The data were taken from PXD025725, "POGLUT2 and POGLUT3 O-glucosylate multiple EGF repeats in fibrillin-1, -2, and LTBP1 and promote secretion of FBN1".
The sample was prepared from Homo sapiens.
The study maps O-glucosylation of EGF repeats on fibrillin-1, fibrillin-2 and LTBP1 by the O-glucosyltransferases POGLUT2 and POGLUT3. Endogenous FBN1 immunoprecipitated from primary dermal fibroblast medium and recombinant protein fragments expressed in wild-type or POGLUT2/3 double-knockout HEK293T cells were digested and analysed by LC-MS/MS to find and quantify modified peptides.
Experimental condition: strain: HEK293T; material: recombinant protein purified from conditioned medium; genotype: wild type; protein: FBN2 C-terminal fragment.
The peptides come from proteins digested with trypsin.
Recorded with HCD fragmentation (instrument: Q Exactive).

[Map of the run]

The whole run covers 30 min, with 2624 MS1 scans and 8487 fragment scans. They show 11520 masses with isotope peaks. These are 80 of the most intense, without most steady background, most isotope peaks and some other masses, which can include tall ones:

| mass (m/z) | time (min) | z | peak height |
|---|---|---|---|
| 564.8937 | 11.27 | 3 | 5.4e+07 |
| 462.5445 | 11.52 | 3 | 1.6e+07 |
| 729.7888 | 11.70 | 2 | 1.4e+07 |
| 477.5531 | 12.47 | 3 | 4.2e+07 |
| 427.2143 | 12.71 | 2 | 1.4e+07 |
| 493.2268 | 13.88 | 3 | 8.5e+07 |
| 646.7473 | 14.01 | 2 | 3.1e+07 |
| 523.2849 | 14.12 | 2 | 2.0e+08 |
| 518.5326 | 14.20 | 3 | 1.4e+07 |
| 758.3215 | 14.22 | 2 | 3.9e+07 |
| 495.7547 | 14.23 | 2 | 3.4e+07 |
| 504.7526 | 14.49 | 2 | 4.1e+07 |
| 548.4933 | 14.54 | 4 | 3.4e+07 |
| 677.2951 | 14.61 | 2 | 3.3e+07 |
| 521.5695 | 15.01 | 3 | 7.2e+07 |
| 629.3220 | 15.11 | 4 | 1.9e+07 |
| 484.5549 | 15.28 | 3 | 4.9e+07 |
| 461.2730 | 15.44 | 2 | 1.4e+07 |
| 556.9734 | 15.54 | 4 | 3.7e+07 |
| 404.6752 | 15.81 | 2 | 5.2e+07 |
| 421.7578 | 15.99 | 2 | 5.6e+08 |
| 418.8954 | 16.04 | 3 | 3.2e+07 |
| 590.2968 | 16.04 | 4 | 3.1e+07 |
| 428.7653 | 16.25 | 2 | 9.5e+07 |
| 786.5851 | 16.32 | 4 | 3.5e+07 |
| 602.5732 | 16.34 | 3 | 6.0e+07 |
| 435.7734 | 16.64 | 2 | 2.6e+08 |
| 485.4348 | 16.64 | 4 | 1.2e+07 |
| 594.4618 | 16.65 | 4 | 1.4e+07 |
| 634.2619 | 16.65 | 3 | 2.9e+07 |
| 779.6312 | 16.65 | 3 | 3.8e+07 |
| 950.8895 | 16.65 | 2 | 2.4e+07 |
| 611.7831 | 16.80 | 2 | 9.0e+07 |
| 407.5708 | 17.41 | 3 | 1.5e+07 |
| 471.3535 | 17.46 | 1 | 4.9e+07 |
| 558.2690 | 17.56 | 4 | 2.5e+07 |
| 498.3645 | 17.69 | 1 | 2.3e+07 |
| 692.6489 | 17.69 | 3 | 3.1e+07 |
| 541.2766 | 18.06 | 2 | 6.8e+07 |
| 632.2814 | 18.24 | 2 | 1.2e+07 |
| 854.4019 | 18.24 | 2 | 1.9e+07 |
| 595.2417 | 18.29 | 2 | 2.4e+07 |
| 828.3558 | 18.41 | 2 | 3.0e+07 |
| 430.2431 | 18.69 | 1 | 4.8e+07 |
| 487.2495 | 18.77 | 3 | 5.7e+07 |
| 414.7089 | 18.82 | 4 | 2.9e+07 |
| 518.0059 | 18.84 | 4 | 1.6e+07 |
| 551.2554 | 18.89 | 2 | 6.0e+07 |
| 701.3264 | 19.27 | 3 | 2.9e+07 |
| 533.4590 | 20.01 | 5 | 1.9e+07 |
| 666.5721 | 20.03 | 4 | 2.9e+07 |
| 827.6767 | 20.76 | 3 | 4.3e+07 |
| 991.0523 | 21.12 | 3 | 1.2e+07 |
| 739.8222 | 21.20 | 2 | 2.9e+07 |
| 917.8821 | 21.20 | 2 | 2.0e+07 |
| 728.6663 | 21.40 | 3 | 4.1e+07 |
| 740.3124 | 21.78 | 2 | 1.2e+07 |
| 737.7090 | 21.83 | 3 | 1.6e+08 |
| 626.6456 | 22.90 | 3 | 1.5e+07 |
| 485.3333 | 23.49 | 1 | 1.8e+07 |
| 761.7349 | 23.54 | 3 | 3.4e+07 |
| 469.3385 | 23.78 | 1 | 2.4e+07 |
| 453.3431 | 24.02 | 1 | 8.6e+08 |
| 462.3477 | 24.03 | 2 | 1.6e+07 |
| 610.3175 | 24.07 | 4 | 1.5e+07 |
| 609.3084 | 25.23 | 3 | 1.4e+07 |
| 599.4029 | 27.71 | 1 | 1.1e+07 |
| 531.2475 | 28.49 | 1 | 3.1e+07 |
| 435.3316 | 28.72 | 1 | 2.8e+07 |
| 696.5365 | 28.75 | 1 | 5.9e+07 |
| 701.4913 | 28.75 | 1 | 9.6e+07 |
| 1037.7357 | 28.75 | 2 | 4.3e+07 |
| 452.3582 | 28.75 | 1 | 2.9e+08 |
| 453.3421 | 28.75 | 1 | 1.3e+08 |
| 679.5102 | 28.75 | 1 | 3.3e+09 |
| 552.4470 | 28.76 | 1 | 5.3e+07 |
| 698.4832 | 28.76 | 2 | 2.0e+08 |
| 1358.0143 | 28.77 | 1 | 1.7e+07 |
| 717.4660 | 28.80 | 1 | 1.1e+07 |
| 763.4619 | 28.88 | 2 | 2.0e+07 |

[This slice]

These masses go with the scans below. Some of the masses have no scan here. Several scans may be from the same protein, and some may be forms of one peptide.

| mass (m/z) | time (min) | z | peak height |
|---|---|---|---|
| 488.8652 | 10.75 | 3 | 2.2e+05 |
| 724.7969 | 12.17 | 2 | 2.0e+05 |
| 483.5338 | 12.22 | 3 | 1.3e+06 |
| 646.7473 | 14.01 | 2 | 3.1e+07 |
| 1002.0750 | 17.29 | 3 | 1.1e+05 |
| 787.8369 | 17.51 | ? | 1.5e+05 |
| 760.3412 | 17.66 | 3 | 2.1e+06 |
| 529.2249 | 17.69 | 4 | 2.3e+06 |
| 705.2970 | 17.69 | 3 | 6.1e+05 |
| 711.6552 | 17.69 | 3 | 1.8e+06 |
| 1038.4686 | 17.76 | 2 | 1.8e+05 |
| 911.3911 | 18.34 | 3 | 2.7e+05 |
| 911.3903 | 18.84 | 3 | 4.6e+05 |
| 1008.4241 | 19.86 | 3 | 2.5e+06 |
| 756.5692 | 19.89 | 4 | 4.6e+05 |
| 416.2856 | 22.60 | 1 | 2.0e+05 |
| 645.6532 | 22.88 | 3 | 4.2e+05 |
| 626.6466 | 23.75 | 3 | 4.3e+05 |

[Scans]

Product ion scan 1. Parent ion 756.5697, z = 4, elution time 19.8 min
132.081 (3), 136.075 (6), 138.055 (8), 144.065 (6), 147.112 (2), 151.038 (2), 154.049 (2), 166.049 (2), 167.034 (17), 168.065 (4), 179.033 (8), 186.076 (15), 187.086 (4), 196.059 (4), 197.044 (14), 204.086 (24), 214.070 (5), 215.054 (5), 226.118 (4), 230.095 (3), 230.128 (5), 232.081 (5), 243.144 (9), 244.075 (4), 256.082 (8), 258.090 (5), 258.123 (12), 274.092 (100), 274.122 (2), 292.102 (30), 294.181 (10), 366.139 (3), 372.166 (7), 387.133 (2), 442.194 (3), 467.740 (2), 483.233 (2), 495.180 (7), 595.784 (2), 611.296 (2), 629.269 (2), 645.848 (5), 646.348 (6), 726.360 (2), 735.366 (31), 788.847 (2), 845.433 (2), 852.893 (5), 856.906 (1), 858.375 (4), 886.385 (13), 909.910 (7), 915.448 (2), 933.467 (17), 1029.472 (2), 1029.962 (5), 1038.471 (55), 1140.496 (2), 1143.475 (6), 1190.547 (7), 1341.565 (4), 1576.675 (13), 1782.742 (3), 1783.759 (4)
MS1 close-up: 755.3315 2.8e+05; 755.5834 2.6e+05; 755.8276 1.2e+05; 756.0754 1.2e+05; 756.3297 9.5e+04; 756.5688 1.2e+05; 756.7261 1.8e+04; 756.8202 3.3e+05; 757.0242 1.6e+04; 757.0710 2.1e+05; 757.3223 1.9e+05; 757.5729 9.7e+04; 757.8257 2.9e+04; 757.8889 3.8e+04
Putative IDs: {"AWNKPC[Carbamidomethyl]EPC[Carbamidomethyl]PTPGTADFK + O-linked sugar of composition HexNAc1Hex1NeuAc2 (+947.323 Da) (site open)": 0.90}
Assignments: HexNAc fragment at 138.055; HexNAc fragment at 144.065; y1 at 147.112; HexNAc-2H2O at 168.065; HexNAc-H2O at 186.076; HexNAc at 204.086; internal PC[Carbamidomethyl]-CO at 230.095; a2 at 230.128; internal NK at 243.144; internal PC[Carbamidomethyl] at 258.090; b2 at 258.123; NeuAc-H2O at 274.092; NeuAc at 292.102; y2 at 294.181; HexHexNAc at 366.139; b3 at 372.166; internal PC[Carbamidomethyl]E at 387.133; internal PGTAD at 442.194; b4-NH3 at 483.233; y11²⁺ at 595.784; y7 at 735.366; y14²⁺ at 788.847; y15²⁺ at 852.893; b7 at 886.385; y16²⁺ at 909.910; y9-H2O at 915.448; y9 at 933.467; Y0²⁺ at 1038.471; b9 at 1143.475; y11 at 1190.547; b11 at 1341.565; y14 at 1576.675; b16 at 1782.742; b16 isotope at 1783.759

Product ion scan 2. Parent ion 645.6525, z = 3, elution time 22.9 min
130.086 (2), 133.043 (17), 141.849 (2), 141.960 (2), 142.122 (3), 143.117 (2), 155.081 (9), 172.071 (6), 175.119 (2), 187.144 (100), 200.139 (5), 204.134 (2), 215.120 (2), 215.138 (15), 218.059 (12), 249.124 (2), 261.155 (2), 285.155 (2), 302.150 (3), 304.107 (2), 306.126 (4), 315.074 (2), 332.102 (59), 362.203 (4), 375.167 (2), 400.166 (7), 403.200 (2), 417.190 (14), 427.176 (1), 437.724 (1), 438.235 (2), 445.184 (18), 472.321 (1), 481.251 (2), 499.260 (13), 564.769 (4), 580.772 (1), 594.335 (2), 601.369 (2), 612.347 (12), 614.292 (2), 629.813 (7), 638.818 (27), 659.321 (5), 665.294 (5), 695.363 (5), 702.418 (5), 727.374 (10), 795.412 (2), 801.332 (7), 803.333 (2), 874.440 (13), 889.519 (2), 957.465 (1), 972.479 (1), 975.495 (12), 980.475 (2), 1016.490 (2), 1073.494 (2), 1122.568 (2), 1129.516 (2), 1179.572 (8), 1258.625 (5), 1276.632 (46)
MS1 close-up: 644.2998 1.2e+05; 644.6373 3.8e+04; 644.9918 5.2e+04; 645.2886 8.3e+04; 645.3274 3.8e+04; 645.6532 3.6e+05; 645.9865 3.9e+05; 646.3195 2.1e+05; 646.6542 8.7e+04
Putative IDs: no peptide assigned

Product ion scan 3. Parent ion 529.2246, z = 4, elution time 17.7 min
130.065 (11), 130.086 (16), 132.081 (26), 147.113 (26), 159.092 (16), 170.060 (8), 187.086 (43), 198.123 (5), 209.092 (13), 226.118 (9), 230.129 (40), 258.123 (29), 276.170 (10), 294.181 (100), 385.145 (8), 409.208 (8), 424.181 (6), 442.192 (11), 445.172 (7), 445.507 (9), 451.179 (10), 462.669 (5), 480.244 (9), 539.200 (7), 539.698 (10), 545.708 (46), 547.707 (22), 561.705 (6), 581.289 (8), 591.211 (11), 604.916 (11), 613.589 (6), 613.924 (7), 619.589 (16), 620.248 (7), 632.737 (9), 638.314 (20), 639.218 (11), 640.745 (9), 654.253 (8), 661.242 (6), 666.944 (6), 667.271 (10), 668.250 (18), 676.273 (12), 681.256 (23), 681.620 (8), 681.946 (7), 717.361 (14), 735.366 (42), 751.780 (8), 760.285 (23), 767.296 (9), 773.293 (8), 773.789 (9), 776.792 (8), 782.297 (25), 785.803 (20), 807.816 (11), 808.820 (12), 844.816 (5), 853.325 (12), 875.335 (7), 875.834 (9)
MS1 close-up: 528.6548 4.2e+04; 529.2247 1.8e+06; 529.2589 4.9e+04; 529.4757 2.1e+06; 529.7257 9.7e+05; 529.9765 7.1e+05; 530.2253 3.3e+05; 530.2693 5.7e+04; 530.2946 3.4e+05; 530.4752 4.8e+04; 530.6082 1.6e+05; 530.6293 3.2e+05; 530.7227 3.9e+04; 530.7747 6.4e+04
Putative IDs: {"AWNKPC[Carbamidomethyl]EPC[Carbamidomethyl]PTPGTADFK and a calcium ion in place of two protons (+37.947 Da), position not fixed by the fragments": 0.90}
Assignments: y1-NH3 at 130.086; y1 at 147.113; W immonium at 159.092; a2 at 230.129; b2 at 258.123; y2-H2O at 276.170; y2 at 294.181; y3 at 409.208; internal PGTAD at 442.192; b7²⁺ at 462.669; y4 at 480.244; y5 at 581.289; b9²⁺ at 591.211; y16³⁺ at 619.589; y6 at 638.314; b11-H2O²⁺ at 681.256; y17³⁺ at 681.620; y7-H2O at 717.361; y7 at 735.366; b13²⁺ at 767.296; y14²⁺ at 807.816; b14-H2O²⁺ at 808.820

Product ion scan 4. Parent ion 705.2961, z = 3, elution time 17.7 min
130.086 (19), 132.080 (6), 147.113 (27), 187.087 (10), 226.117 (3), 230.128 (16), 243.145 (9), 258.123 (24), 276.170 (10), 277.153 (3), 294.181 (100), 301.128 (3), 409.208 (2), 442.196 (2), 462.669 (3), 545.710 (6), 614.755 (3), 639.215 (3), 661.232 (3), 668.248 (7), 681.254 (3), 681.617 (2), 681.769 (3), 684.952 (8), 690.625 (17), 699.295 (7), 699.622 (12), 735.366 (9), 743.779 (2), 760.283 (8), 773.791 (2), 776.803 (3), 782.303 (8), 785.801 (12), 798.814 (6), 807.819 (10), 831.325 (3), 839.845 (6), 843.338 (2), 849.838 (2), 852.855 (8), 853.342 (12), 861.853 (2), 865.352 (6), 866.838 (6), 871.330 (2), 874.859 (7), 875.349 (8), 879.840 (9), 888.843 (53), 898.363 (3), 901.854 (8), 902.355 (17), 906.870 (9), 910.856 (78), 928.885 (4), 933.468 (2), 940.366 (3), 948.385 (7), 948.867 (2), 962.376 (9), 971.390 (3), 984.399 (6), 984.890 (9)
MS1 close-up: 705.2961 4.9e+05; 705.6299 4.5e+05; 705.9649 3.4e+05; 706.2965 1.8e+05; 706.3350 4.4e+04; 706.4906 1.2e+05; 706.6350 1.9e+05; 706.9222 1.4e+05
Putative IDs: {"AWNKPC[Carbamidomethyl]EPC[Carbamidomethyl]PTPGTADFK, carrying a calcium ion in place of two protons (+37.947 Da) at an undetermined site": 0.40, "none of these": 0.60}
Assignments: y1-NH3 at 130.086; y1 at 147.113; a2 at 230.128; internal NK at 243.145; b2 at 258.123; y2-H2O at 276.170; y2-NH3 at 277.153; y2 at 294.181; internal WN at 301.128; y3 at 409.208; internal PGTAD at 442.196; b7²⁺ at 462.669; b11-H2O²⁺ at 681.254; y17³⁺ at 681.617; parent-H2O³⁺ at 699.295; parent-NH3³⁺ at 699.622; y7 at 735.366; y14-H2O²⁺ at 798.814; y14²⁺ at 807.819; b15²⁺ at 853.342; b16-H2O²⁺ at 901.854; b16-H2O²⁺ isotope at 902.355; b16²⁺ at 910.856; y16²⁺ at 928.885; y9 at 933.468; b17²⁺ at 984.399

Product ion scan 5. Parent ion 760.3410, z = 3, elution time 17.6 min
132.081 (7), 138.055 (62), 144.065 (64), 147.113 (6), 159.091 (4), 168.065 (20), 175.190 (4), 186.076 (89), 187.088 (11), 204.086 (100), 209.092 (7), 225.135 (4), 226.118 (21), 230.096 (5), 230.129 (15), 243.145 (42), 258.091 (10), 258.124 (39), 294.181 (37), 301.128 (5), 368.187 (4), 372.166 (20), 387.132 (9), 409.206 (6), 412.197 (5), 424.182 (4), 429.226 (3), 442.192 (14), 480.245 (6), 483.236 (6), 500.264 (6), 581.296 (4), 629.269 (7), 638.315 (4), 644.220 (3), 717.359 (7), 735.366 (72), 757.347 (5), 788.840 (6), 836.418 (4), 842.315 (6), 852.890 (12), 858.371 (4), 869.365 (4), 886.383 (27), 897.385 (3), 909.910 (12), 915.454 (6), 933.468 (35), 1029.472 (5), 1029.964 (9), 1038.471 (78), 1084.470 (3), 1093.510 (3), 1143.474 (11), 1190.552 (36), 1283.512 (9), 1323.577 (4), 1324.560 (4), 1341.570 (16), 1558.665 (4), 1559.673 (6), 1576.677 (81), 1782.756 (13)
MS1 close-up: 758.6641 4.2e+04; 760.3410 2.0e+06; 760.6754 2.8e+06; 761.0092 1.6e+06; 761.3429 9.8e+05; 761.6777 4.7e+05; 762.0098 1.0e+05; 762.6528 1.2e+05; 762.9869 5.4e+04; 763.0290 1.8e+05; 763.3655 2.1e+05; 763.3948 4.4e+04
Putative IDs: {"AWNKPC[Carbamidomethyl]EPC[Carbamidomethyl]PTPGTADFK and O-linked sugar of composition HexNAc1 (+203.079 Da), position not fixed by the fragments": 0.90}
Assignments: HexNAc fragment at 138.055; HexNAc fragment at 144.065; y1 at 147.113; W immonium at 159.091; HexNAc-2H2O at 168.065; HexNAc-H2O at 186.076; HexNAc at 204.086; internal PC[Carbamidomethyl]-CO at 230.096; a2 at 230.129; internal NK at 243.145; internal PC[Carbamidomethyl] at 258.091; b2 at 258.124; y2 at 294.181; internal WN at 301.128; y7²⁺ at 368.187; b3 at 372.166; internal PC[Carbamidomethyl]E at 387.132; y3 at 409.206; internal WNK at 429.226; internal PGTAD at 442.192; y4 at 480.245; b4-NH3 at 483.236; b4 at 500.264; y5 at 581.296; y6 at 638.315; internal PC[Carbamidomethyl]EPC[Carbamidomethyl] at 644.220; y7-H2O at 717.359; y7 at 735.366; b6 at 757.347; y14²⁺ at 788.840; y8 at 836.418; y15²⁺ at 852.890; b7-NH3 at 869.365; b7 at 886.383; y16²⁺ at 909.910; y9-H2O at 915.454; y9 at 933.468; Y0²⁺ at 1038.471; b9 at 1143.474; y11 at 1190.552; b11 at 1341.570; y14-H2O at 1558.665; y14-H2O isotope at 1559.673; y14 at 1576.677; b16 at 1782.756

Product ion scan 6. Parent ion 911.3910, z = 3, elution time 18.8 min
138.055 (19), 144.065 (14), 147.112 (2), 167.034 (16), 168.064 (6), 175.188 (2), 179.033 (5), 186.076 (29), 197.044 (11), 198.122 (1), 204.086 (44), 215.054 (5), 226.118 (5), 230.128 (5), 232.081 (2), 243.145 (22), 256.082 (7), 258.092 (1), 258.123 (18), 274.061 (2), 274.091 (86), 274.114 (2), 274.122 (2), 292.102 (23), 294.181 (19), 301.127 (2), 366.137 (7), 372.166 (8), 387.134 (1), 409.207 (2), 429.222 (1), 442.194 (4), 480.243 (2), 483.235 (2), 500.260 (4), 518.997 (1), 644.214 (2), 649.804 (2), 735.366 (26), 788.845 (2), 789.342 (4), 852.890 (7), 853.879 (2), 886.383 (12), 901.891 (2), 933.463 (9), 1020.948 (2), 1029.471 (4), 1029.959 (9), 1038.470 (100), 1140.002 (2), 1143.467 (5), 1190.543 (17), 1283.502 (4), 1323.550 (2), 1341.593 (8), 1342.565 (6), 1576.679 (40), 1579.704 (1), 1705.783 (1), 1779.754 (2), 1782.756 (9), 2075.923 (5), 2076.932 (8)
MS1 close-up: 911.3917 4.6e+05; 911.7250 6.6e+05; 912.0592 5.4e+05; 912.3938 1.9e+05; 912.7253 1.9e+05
Putative IDs: {"AWNKPC[Carbamidomethyl]EPC[Carbamidomethyl]PTPGTADFK and O-linked sugar of composition HexNAc1Hex1NeuAc1 (+656.228 Da), position not fixed by the fragments": 0.90}
Assignments: HexNAc fragment at 138.055; HexNAc fragment at 144.065; y1 at 147.112; HexNAc-2H2O at 168.064; HexNAc-H2O at 186.076; HexNAc at 204.086; a2 at 230.128; internal NK at 243.145; internal PC[Carbamidomethyl] at 258.092; b2 at 258.123; NeuAc-H2O at 274.091; NeuAc at 292.102; y2 at 294.181; internal WN at 301.127; HexHexNAc at 366.137; b3 at 372.166; internal PC[Carbamidomethyl]E at 387.134; y3 at 409.207; internal WNK at 429.222; internal PGTAD at 442.194; y4 at 480.243; b4-NH3 at 483.235; b4 at 500.260; internal PC[Carbamidomethyl]EPC[Carbamidomethyl] at 644.214; y7 at 735.366; y14²⁺ at 788.845; y14²⁺ isotope at 789.342; y15²⁺ at 852.890; b7 at 886.383; y9 at 933.463; Y0²⁺ at 1038.470; Y1²⁺ at 1140.002; b9 at 1143.467; y11 at 1190.543; b11-H2O at 1323.550; y14 at 1576.679; b16 at 1782.756; Y0 at 2075.923; Y0 isotope at 2076.932

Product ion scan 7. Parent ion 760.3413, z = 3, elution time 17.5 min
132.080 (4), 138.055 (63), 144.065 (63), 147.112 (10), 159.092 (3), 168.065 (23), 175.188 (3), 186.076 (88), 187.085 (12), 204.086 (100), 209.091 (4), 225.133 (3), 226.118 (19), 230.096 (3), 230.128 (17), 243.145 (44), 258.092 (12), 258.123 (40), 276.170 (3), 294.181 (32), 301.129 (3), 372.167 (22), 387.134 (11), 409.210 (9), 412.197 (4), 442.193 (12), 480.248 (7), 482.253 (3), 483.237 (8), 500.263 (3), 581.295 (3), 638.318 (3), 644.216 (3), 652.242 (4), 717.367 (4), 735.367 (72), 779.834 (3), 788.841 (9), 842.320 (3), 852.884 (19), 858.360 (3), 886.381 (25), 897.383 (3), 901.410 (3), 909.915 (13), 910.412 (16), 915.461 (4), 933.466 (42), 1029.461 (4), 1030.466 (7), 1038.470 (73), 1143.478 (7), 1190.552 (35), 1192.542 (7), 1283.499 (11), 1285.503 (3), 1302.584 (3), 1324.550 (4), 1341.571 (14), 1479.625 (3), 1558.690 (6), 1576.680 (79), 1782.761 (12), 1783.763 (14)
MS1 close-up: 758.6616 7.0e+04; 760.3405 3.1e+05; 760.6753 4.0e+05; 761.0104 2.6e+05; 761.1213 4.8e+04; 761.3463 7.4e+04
Putative IDs: {"AWNKPC[Carbamidomethyl]EPC[Carbamidomethyl]PTPGTADFK, carrying O-linked sugar of composition HexNAc1 (+203.079 Da) at an undetermined site": 0.90}
Assignments: HexNAc fragment at 138.055; HexNAc fragment at 144.065; y1 at 147.112; W immonium at 159.092; HexNAc-2H2O at 168.065; HexNAc-H2O at 186.076; HexNAc at 204.086; internal PC[Carbamidomethyl]-CO at 230.096; a2 at 230.128; internal NK at 243.145; internal PC[Carbamidomethyl] at 258.092; b2 at 258.123; y2-H2O at 276.170; y2 at 294.181; internal WN at 301.129; b3 at 372.167; internal PC[Carbamidomethyl]E at 387.134; y3 at 409.210; internal PGTAD at 442.193; y4 at 480.248; b4-H2O at 482.253; b4-NH3 at 483.237; b4 at 500.263; y5 at 581.295; y6 at 638.318; internal PC[Carbamidomethyl]EPC[Carbamidomethyl] at 644.216; y7-H2O at 717.367; y7 at 735.367; y14-H2O²⁺ at 779.834; y14²⁺ at 788.841; y15²⁺ at 852.884; b7 at 886.381; y16-NH3²⁺ at 901.410; y16²⁺ at 909.915; y16²⁺ isotope at 910.412; y9-H2O at 915.461; y9 at 933.466; Y0²⁺ at 1038.470; b9 at 1143.478; y11 at 1190.552; y12-NH3 at 1302.584; b11-NH3 at 1324.550; b11 at 1341.571; y13 at 1479.625; y14 at 1576.680; b16 at 1782.761; b16 isotope at 1783.763

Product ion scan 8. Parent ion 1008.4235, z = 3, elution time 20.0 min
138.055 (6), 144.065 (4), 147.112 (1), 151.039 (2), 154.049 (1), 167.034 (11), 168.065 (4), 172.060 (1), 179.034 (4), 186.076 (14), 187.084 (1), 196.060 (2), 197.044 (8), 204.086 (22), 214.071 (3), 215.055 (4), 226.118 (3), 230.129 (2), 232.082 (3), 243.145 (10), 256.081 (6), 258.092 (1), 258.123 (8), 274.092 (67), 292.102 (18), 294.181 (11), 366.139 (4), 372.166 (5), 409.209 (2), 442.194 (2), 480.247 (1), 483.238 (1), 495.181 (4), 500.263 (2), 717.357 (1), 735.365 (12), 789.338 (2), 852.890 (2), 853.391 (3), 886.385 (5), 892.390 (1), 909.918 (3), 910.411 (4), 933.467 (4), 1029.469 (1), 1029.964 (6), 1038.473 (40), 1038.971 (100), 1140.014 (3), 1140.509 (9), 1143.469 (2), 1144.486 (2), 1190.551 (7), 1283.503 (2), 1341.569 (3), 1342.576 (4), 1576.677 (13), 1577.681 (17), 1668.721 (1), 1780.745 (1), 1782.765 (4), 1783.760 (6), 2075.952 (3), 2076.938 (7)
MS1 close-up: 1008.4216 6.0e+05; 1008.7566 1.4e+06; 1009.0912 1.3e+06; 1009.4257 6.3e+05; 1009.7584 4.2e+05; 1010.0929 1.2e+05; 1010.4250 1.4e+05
Putative IDs: {"AWNKPC[Carbamidomethyl]EPC[Carbamidomethyl]PTPGTADFK, carrying O-linked sugar of composition HexNAc1Hex1NeuAc2 (+947.323 Da) at an undetermined site": 0.90}
Assignments: HexNAc fragment at 138.055; HexNAc fragment at 144.065; y1 at 147.112; HexNAc-2H2O at 168.065; HexNAc-H2O at 186.076; HexNAc at 204.086; a2 at 230.129; internal NK at 243.145; internal PC[Carbamidomethyl] at 258.092; b2 at 258.123; NeuAc-H2O at 274.092; NeuAc at 292.102; y2 at 294.181; HexHexNAc at 366.139; b3 at 372.166; y3 at 409.209; internal PGTAD at 442.194; y4 at 480.247; b4-NH3 at 483.238; b4 at 500.263; y7-H2O at 717.357; y7 at 735.365; y15²⁺ at 852.890; y15²⁺ isotope at 853.391; b7 at 886.385; y16²⁺ at 909.918; y9 at 933.467; Y0²⁺ at 1038.473; Y1²⁺ at 1140.014; b9 at 1143.469; y11 at 1190.551; b11 at 1341.569; b11 isotope at 1342.576; y14 at 1576.677; y14 isotope at 1577.681; b16 at 1782.765; b16 isotope at 1783.760

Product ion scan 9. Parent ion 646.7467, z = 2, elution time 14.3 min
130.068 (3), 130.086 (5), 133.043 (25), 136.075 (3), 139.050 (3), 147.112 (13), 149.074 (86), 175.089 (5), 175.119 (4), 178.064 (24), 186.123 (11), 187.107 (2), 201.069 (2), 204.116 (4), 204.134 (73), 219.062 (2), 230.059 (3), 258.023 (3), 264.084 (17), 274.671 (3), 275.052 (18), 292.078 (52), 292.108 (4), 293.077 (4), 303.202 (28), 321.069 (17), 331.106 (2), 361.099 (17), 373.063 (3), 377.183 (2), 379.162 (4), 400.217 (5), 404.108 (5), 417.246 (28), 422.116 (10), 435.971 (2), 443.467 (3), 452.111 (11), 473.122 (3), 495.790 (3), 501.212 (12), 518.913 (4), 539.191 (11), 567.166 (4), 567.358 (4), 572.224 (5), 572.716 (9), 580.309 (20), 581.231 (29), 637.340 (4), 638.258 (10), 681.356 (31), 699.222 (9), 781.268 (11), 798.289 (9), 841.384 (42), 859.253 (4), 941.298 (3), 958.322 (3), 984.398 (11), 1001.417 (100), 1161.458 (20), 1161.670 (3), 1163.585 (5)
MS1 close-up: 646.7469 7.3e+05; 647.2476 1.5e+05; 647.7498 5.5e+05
Putative IDs: {"MC[Carbamidomethyl]C[Carbamidomethyl]C[Carbamidomethyl]TYNVGK": 0.99}
Assignments: y1-NH3 at 130.086; C(cam) immonium at 133.043; Y immonium at 136.075; y1 at 147.112; y2-H2O at 186.123; y2-NH3 at 187.107; y2 at 204.134; a2 at 264.084; b2 at 292.078; y3 at 303.202; internal C[Carbamidomethyl]C[Carbamidomethyl] at 321.069; internal YNV at 377.183; internal TYN at 379.162; y4-NH3 at 400.217; internal C[Carbamidomethyl]C[Carbamidomethyl]T-H2O at 404.108; y4 at 417.246; internal C[Carbamidomethyl]C[Carbamidomethyl]T at 422.116; b3 at 452.111; y8²⁺ at 501.212; internal C[Carbamidomethyl]TYN at 539.191; y9-H2O²⁺ at 572.224; y9-NH3²⁺ at 572.716; y5 at 580.309; y9²⁺ at 581.231; y6 at 681.356; y7 at 841.384; y8-NH3 at 984.398; y8 at 1001.417; y9 at 1161.458

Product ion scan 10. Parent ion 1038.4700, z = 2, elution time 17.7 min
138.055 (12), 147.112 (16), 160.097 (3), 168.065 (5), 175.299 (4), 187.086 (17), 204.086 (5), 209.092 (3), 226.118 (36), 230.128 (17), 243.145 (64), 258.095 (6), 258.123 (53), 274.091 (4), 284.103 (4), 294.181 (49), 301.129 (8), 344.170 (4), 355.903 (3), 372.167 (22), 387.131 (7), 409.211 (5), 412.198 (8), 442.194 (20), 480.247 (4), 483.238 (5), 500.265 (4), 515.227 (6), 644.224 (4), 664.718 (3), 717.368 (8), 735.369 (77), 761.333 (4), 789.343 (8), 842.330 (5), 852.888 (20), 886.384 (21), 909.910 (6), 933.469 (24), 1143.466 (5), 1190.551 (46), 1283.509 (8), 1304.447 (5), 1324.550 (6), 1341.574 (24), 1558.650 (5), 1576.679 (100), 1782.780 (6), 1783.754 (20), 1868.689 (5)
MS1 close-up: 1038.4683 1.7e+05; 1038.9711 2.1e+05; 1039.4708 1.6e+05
Relative to scan 3, the neutral mass is about 37.94 Da lighter. Shared peaks include scan 3's b2, y1, y2, y3, y4 and y7.
Putative IDs: {"AWNKPC[Carbamidomethyl]EPC[Carbamidomethyl]PTPGTADFK": 0.99}
Assignments: y1 at 147.112; a2 at 230.128; internal NK at 243.145; b2 at 258.123; y2 at 294.181; internal WN at 301.129; a3 at 344.170; b3 at 372.167; internal PC[Carbamidomethyl]E at 387.131; y3 at 409.211; internal PGTAD at 442.194; y4 at 480.247; b4-NH3 at 483.238; b4 at 500.265; internal KPC[Carbamidomethyl]E at 515.227; y7-H2O at 717.368; y7 at 735.369; y15²⁺ at 852.888; b7 at 886.384; y16²⁺ at 909.910; y9 at 933.469; b9 at 1143.466; y11 at 1190.551; b11-NH3 at 1324.550; b11 at 1341.574; y14-H2O at 1558.650; y14 at 1576.679; b16 at 1782.780

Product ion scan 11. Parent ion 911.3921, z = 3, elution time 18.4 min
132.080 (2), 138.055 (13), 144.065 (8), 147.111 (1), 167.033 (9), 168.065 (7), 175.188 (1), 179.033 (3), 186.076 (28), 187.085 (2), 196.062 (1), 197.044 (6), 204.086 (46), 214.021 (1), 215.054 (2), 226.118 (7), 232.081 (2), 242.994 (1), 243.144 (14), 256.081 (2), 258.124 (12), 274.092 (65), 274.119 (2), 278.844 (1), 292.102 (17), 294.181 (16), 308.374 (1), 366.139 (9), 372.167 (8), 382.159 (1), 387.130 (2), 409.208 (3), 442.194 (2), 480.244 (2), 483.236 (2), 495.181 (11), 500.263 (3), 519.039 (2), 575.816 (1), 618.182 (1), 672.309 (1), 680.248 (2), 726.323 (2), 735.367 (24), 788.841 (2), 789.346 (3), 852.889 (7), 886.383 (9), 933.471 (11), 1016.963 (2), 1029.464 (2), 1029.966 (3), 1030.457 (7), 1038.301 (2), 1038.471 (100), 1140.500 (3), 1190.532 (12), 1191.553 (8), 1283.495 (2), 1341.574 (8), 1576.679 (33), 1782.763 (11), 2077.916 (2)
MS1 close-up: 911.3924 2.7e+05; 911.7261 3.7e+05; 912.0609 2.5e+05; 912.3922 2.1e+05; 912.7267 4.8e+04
Putative IDs: {"AWNKPC[Carbamidomethyl]EPC[Carbamidomethyl]PTPGTADFK + O-linked sugar of composition HexNAc1Hex1NeuAc1 (+656.228 Da) (site open)": 0.90}
Assignments: HexNAc fragment at 138.055; HexNAc fragment at 144.065; y1 at 147.111; HexNAc-2H2O at 168.065; HexNAc-H2O at 186.076; HexNAc at 204.086; internal NK at 243.144; b2 at 258.124; NeuAc-H2O at 274.092; NeuAc at 292.102; y2 at 294.181; HexHexNAc at 366.139; b3 at 372.167; internal PC[Carbamidomethyl]E at 387.130; y3 at 409.208; internal PGTAD at 442.194; y4 at 480.244; b4-NH3 at 483.236; b4 at 500.263; y7 at 735.367; y14²⁺ at 788.841; y14²⁺ isotope at 789.346; y15²⁺ at 852.889; b7 at 886.383; y9 at 933.471; Y0²⁺ at 1038.471; b11 at 1341.574; y14 at 1576.679; b16 at 1782.763

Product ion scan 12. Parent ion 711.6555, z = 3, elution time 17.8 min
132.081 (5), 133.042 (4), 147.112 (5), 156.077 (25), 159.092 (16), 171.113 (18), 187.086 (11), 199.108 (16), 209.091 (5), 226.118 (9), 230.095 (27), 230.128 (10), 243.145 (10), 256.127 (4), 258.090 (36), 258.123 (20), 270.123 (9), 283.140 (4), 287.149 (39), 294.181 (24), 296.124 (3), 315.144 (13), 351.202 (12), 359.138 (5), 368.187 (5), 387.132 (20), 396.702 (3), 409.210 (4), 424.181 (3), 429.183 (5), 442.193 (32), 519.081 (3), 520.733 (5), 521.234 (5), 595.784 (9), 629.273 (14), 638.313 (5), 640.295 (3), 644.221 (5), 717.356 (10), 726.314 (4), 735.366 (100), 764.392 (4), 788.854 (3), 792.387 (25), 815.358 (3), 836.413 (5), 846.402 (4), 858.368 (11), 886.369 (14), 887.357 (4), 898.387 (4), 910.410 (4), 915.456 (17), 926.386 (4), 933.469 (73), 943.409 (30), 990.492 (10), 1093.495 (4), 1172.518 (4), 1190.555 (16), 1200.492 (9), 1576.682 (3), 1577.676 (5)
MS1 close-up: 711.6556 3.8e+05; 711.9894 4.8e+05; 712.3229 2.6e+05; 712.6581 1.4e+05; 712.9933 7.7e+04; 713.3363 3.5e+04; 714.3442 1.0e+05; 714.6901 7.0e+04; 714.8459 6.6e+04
Against scan 10, the neutral mass is about 57.02 Da heavier. The peaks in common include scan 10's y1, y2, y3, y7, y9, y11 and y14. Shifted by that mass: scan 10's b2 to 315.144, b3 to 429.183, b7 to 943.409, b9 to 1200.492.
Putative IDs: {"[Carbamidomethyl]-AWNKPC[Carbamidomethyl]EPC[Carbamidomethyl]PTPGTADFK": 0.65, "none of these": 0.35}
Assignments: C(cam) immonium at 133.042; y1 at 147.112; W immonium at 159.092; internal PT-CO at 171.113; internal PT at 199.108; internal PC[Carbamidomethyl]-CO at 230.095; internal NK at 243.145; internal TPG at 256.127; internal PC[Carbamidomethyl] at 258.090; a2 at 287.149; y2 at 294.181; b2 at 315.144; internal C[Carbamidomethyl]PT at 359.138; y7²⁺ at 368.187; internal PC[Carbamidomethyl]E at 387.132; y3 at 409.210; b3 at 429.183; internal PGTAD at 442.193; b8²⁺ at 520.733; b8²⁺ isotope at 521.234; y11²⁺ at 595.784; y6 at 638.313; internal PC[Carbamidomethyl]EPC[Carbamidomethyl] at 644.221; y7-H2O at 717.356; y7 at 735.366; y14²⁺ at 788.854; y8 at 836.413; y9-H2O at 915.456; b7-NH3 at 926.386; y9 at 933.469; b7 at 943.409; y10 at 1093.495; y11 at 1190.555; b9 at 1200.492; y14 at 1576.682; y14 isotope at 1577.676

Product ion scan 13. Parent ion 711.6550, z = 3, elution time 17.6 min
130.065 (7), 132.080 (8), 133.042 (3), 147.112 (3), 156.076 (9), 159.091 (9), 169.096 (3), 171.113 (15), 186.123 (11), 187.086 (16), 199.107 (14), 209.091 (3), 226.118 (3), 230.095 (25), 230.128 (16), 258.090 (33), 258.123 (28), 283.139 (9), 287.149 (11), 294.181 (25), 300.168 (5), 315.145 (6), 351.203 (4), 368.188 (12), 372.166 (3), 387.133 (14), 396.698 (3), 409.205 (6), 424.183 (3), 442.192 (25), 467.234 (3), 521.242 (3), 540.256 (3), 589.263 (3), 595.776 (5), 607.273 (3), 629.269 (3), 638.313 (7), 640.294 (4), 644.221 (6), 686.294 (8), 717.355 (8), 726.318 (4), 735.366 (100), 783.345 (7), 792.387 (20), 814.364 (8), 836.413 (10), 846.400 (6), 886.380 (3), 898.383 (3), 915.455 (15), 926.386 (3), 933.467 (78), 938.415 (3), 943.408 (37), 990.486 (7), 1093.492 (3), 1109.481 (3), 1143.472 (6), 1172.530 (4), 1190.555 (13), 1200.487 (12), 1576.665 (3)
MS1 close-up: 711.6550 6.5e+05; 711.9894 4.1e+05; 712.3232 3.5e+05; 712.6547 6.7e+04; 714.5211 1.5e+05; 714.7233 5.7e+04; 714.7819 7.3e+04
Compared with scan 10, the neutral mass is about 57.02 Da heavier. The peaks in common include scan 10's b3, y1, y2, y3, y7, y9, y11 and y14. Moved by the same mass, divided by the ion's charge: that scan's b7 to 943.408, b9 to 1200.487, y16²⁺ to 938.415.
Putative IDs: {"AWNK[Carbamidomethyl]PC[Carbamidomethyl]EPC[Carbamidomethyl]PTPGTADFK": 0.85, "none of these": 0.15}
Assignments: C(cam) immonium at 133.042; y1 at 147.112; W immonium at 159.091; internal PT-CO at 171.113; internal PT at 199.107; internal PC[Carbamidomethyl]-CO at 230.095; a2 at 230.128; internal PC[Carbamidomethyl] at 258.090; b2 at 258.123; y2 at 294.181; internal NK[Carbamidomethyl] at 300.168; y7²⁺ at 368.188; b3 at 372.166; internal PC[Carbamidomethyl]E at 387.133; y3 at 409.205; internal PGTAD at 442.192; y9²⁺ at 467.234; b4-NH3 at 540.256; internal PGTADF at 589.263; y11²⁺ at 595.776; y6 at 638.313; y7-H2O at 717.355; y7 at 735.366; b6 at 814.364; y8 at 836.413; y9-H2O at 915.455; b7-NH3 at 926.386; y9 at 933.467; y16²⁺ at 938.415; b7 at 943.408; y10 at 1093.492; y11-H2O at 1172.530; y11 at 1190.555; b9 at 1200.487; y14 at 1576.665

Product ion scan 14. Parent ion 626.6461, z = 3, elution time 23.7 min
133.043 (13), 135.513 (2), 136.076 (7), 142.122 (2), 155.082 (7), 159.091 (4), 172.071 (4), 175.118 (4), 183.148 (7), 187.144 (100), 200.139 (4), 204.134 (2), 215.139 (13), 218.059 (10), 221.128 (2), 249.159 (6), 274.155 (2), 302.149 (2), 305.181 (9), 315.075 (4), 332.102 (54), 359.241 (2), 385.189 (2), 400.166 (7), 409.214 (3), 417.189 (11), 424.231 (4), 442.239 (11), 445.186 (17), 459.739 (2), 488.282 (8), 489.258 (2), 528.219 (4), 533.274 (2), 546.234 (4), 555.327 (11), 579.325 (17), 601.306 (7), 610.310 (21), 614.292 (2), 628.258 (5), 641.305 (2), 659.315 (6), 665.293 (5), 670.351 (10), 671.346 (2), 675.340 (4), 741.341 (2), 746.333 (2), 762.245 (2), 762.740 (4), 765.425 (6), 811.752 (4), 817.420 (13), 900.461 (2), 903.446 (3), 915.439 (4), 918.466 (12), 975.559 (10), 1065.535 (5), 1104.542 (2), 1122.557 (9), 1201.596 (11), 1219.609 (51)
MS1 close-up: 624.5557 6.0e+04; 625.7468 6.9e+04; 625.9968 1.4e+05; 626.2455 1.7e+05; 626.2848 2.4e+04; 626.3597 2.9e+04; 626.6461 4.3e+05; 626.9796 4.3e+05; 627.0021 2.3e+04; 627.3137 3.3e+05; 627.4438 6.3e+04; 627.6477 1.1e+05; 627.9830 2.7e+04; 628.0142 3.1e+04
Putative IDs: {"TIC[Carbamidomethyl]GNIPGFTFDIHTGK": 0.99}
Assignments: C(cam) immonium at 133.043; internal PG at 155.082; internal GN at 172.071; a2 at 187.144; y2 at 204.134; b2 at 215.139; internal C[Carbamidomethyl]G at 218.059; internal PGF at 302.149; y3 at 305.181; internal C[Carbamidomethyl]GN at 332.102; y7²⁺ at 409.214; y4-H2O at 424.231; y4 at 442.239; internal IC[Carbamidomethyl]GN at 445.186; y8²⁺ at 459.739; b5-H2O at 528.219; y9²⁺ at 533.274; b5 at 546.234; y5 at 555.327; y11-H2O²⁺ at 601.306; y11²⁺ at 610.310; b6-H2O at 641.305; b6 at 659.315; internal PGFTFD at 665.293; y6 at 670.351; y7 at 817.420; y8-H2O at 900.461; y8 at 918.466; y9 at 1065.535; y10-H2O at 1104.542; y10 at 1122.557; y11-H2O at 1201.596; y11 at 1219.609

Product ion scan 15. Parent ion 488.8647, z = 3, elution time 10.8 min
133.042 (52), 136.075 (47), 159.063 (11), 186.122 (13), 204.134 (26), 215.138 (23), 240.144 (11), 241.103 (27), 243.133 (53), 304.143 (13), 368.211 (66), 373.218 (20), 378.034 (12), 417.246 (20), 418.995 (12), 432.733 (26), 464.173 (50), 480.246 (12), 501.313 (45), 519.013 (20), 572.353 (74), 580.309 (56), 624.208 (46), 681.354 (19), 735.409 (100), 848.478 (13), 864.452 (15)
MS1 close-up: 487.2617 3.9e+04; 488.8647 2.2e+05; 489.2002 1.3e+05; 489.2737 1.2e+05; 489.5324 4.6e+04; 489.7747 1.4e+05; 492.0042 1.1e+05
Compared with scan 9, this peptide measures about 172.09 Da heavier. Shared peaks include scan 9's y2, y4, y5 and y6. Moved by the same mass: that scan's b2 to 464.173 (b3 here), b3 to 624.208 (b4 here).
Putative IDs: {"RM[Oxidation]C[Carbamidomethyl]C[Carbamidomethyl]C[Carbamidomethyl]TYNVGK": 0.99}
Assignments: C(cam) immonium at 133.042; Y immonium at 136.075; y2-H2O at 186.122; y2 at 204.134; b2-CH4SO at 240.144; b2 at 304.143; y4 at 417.246; b3 at 464.173; y5 at 580.309; b4 at 624.208; y6 at 681.354
Likely co-fragmented peptide: IEYAKPTR, charge 2, m/z 489.27; its peaks: b2 at 243.133; y3 at 373.218; y4 at 501.313; y5 at 572.353; y6 at 735.409; y7 at 864.452

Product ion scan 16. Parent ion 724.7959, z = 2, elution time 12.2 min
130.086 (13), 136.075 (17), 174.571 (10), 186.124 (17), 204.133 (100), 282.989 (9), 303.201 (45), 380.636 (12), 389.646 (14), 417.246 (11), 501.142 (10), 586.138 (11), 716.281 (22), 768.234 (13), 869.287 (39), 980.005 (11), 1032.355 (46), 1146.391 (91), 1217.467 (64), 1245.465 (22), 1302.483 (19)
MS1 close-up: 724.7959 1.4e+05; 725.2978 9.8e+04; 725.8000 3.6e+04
Against scan 9, this peptide measures about 156.10 Da heavier. Recurring here: that scan's y2, y3 and y4.
Putative IDs: {"RMC[Carbamidomethyl]C[Carbamidomethyl]C[Carbamidomethyl]TYNVGK": 0.99}
Assignments: y1-NH3 at 130.086; Y immonium at 136.075; y2-H2O at 186.124; y2 at 204.133; y3 at 303.201; y4 at 417.246; parent-NH3²⁺ at 716.281; b5 at 768.234; b6 at 869.287; b7 at 1032.355; b8 at 1146.391; a9 at 1217.467; b9 at 1245.465; b10 at 1302.483

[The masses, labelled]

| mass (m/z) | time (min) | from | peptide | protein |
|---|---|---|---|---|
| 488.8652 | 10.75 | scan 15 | RM[Oxidation]C[Carbamidomethyl]C[Carbamidomethyl]C[Carbamidomethyl]TYNVGK | FBN2 |
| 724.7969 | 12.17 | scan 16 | RMC[Carbamidomethyl]C[Carbamidomethyl]C[Carbamidomethyl]TYNVGK | FBN2 |
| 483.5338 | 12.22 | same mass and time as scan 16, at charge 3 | RMC[Carbamidomethyl]C[Carbamidomethyl]C[Carbamidomethyl]TYNVGK | FBN2 |
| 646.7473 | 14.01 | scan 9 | MC[Carbamidomethyl]C[Carbamidomethyl]C[Carbamidomethyl]TYNVGK | FBN2 |
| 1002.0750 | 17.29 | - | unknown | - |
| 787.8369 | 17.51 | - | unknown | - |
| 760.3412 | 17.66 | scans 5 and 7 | AWNKPC[Carbamidomethyl]EPC[Carbamidomethyl]PTPGTADFK plus O-linked sugar of composition HexNAc1 (+203.079 Da), site not determined | FBN2 |
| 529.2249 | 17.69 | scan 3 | AWNKPC[Carbamidomethyl]EPC[Carbamidomethyl]PTPGTADFK, carrying a calcium ion in place of two protons (+37.947 Da) at an undetermined site | FBN2 |
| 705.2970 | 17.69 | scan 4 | AWNKPC[Carbamidomethyl]EPC[Carbamidomethyl]PTPGTADFK + a calcium ion in place of two protons (+37.947 Da) (site open) (only a guess) | FBN2, if the peptide is right |
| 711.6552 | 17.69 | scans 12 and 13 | AWNK[Carbamidomethyl]PC[Carbamidomethyl]EPC[Carbamidomethyl]PTPGTADFK | FBN2 |
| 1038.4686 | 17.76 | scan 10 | AWNKPC[Carbamidomethyl]EPC[Carbamidomethyl]PTPGTADFK | FBN2 |
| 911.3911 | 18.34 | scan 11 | AWNKPC[Carbamidomethyl]EPC[Carbamidomethyl]PTPGTADFK plus O-linked sugar of composition HexNAc1Hex1NeuAc1 (+656.228 Da), site not determined | FBN2 |
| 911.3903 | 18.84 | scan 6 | AWNKPC[Carbamidomethyl]EPC[Carbamidomethyl]PTPGTADFK, carrying O-linked sugar of composition HexNAc1Hex1NeuAc1 (+656.228 Da) at an undetermined site | FBN2 |
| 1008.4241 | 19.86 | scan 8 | AWNKPC[Carbamidomethyl]EPC[Carbamidomethyl]PTPGTADFK, carrying O-linked sugar of composition HexNAc1Hex1NeuAc2 (+947.323 Da) at an undetermined site | FBN2 |
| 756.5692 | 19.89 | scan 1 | AWNKPC[Carbamidomethyl]EPC[Carbamidomethyl]PTPGTADFK + O-linked sugar of composition HexNAc1Hex1NeuAc2 (+947.323 Da) (site open) | FBN2 |
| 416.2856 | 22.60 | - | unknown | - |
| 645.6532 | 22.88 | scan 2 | unknown | - |
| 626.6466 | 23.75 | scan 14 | TIC[Carbamidomethyl]GNIPGFTFDIHTGK | FBN2 |

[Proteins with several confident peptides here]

- Scans 1, 3, 5, 6, 7, 8, 9, 10, 11, 13, 14, 15 and 16: 4 peptides of Fibrillin-2 (FBN2, P35556). These scans cover residues 1760-1805 of its 2912 residues. Scans 4 and 12 may belong here too.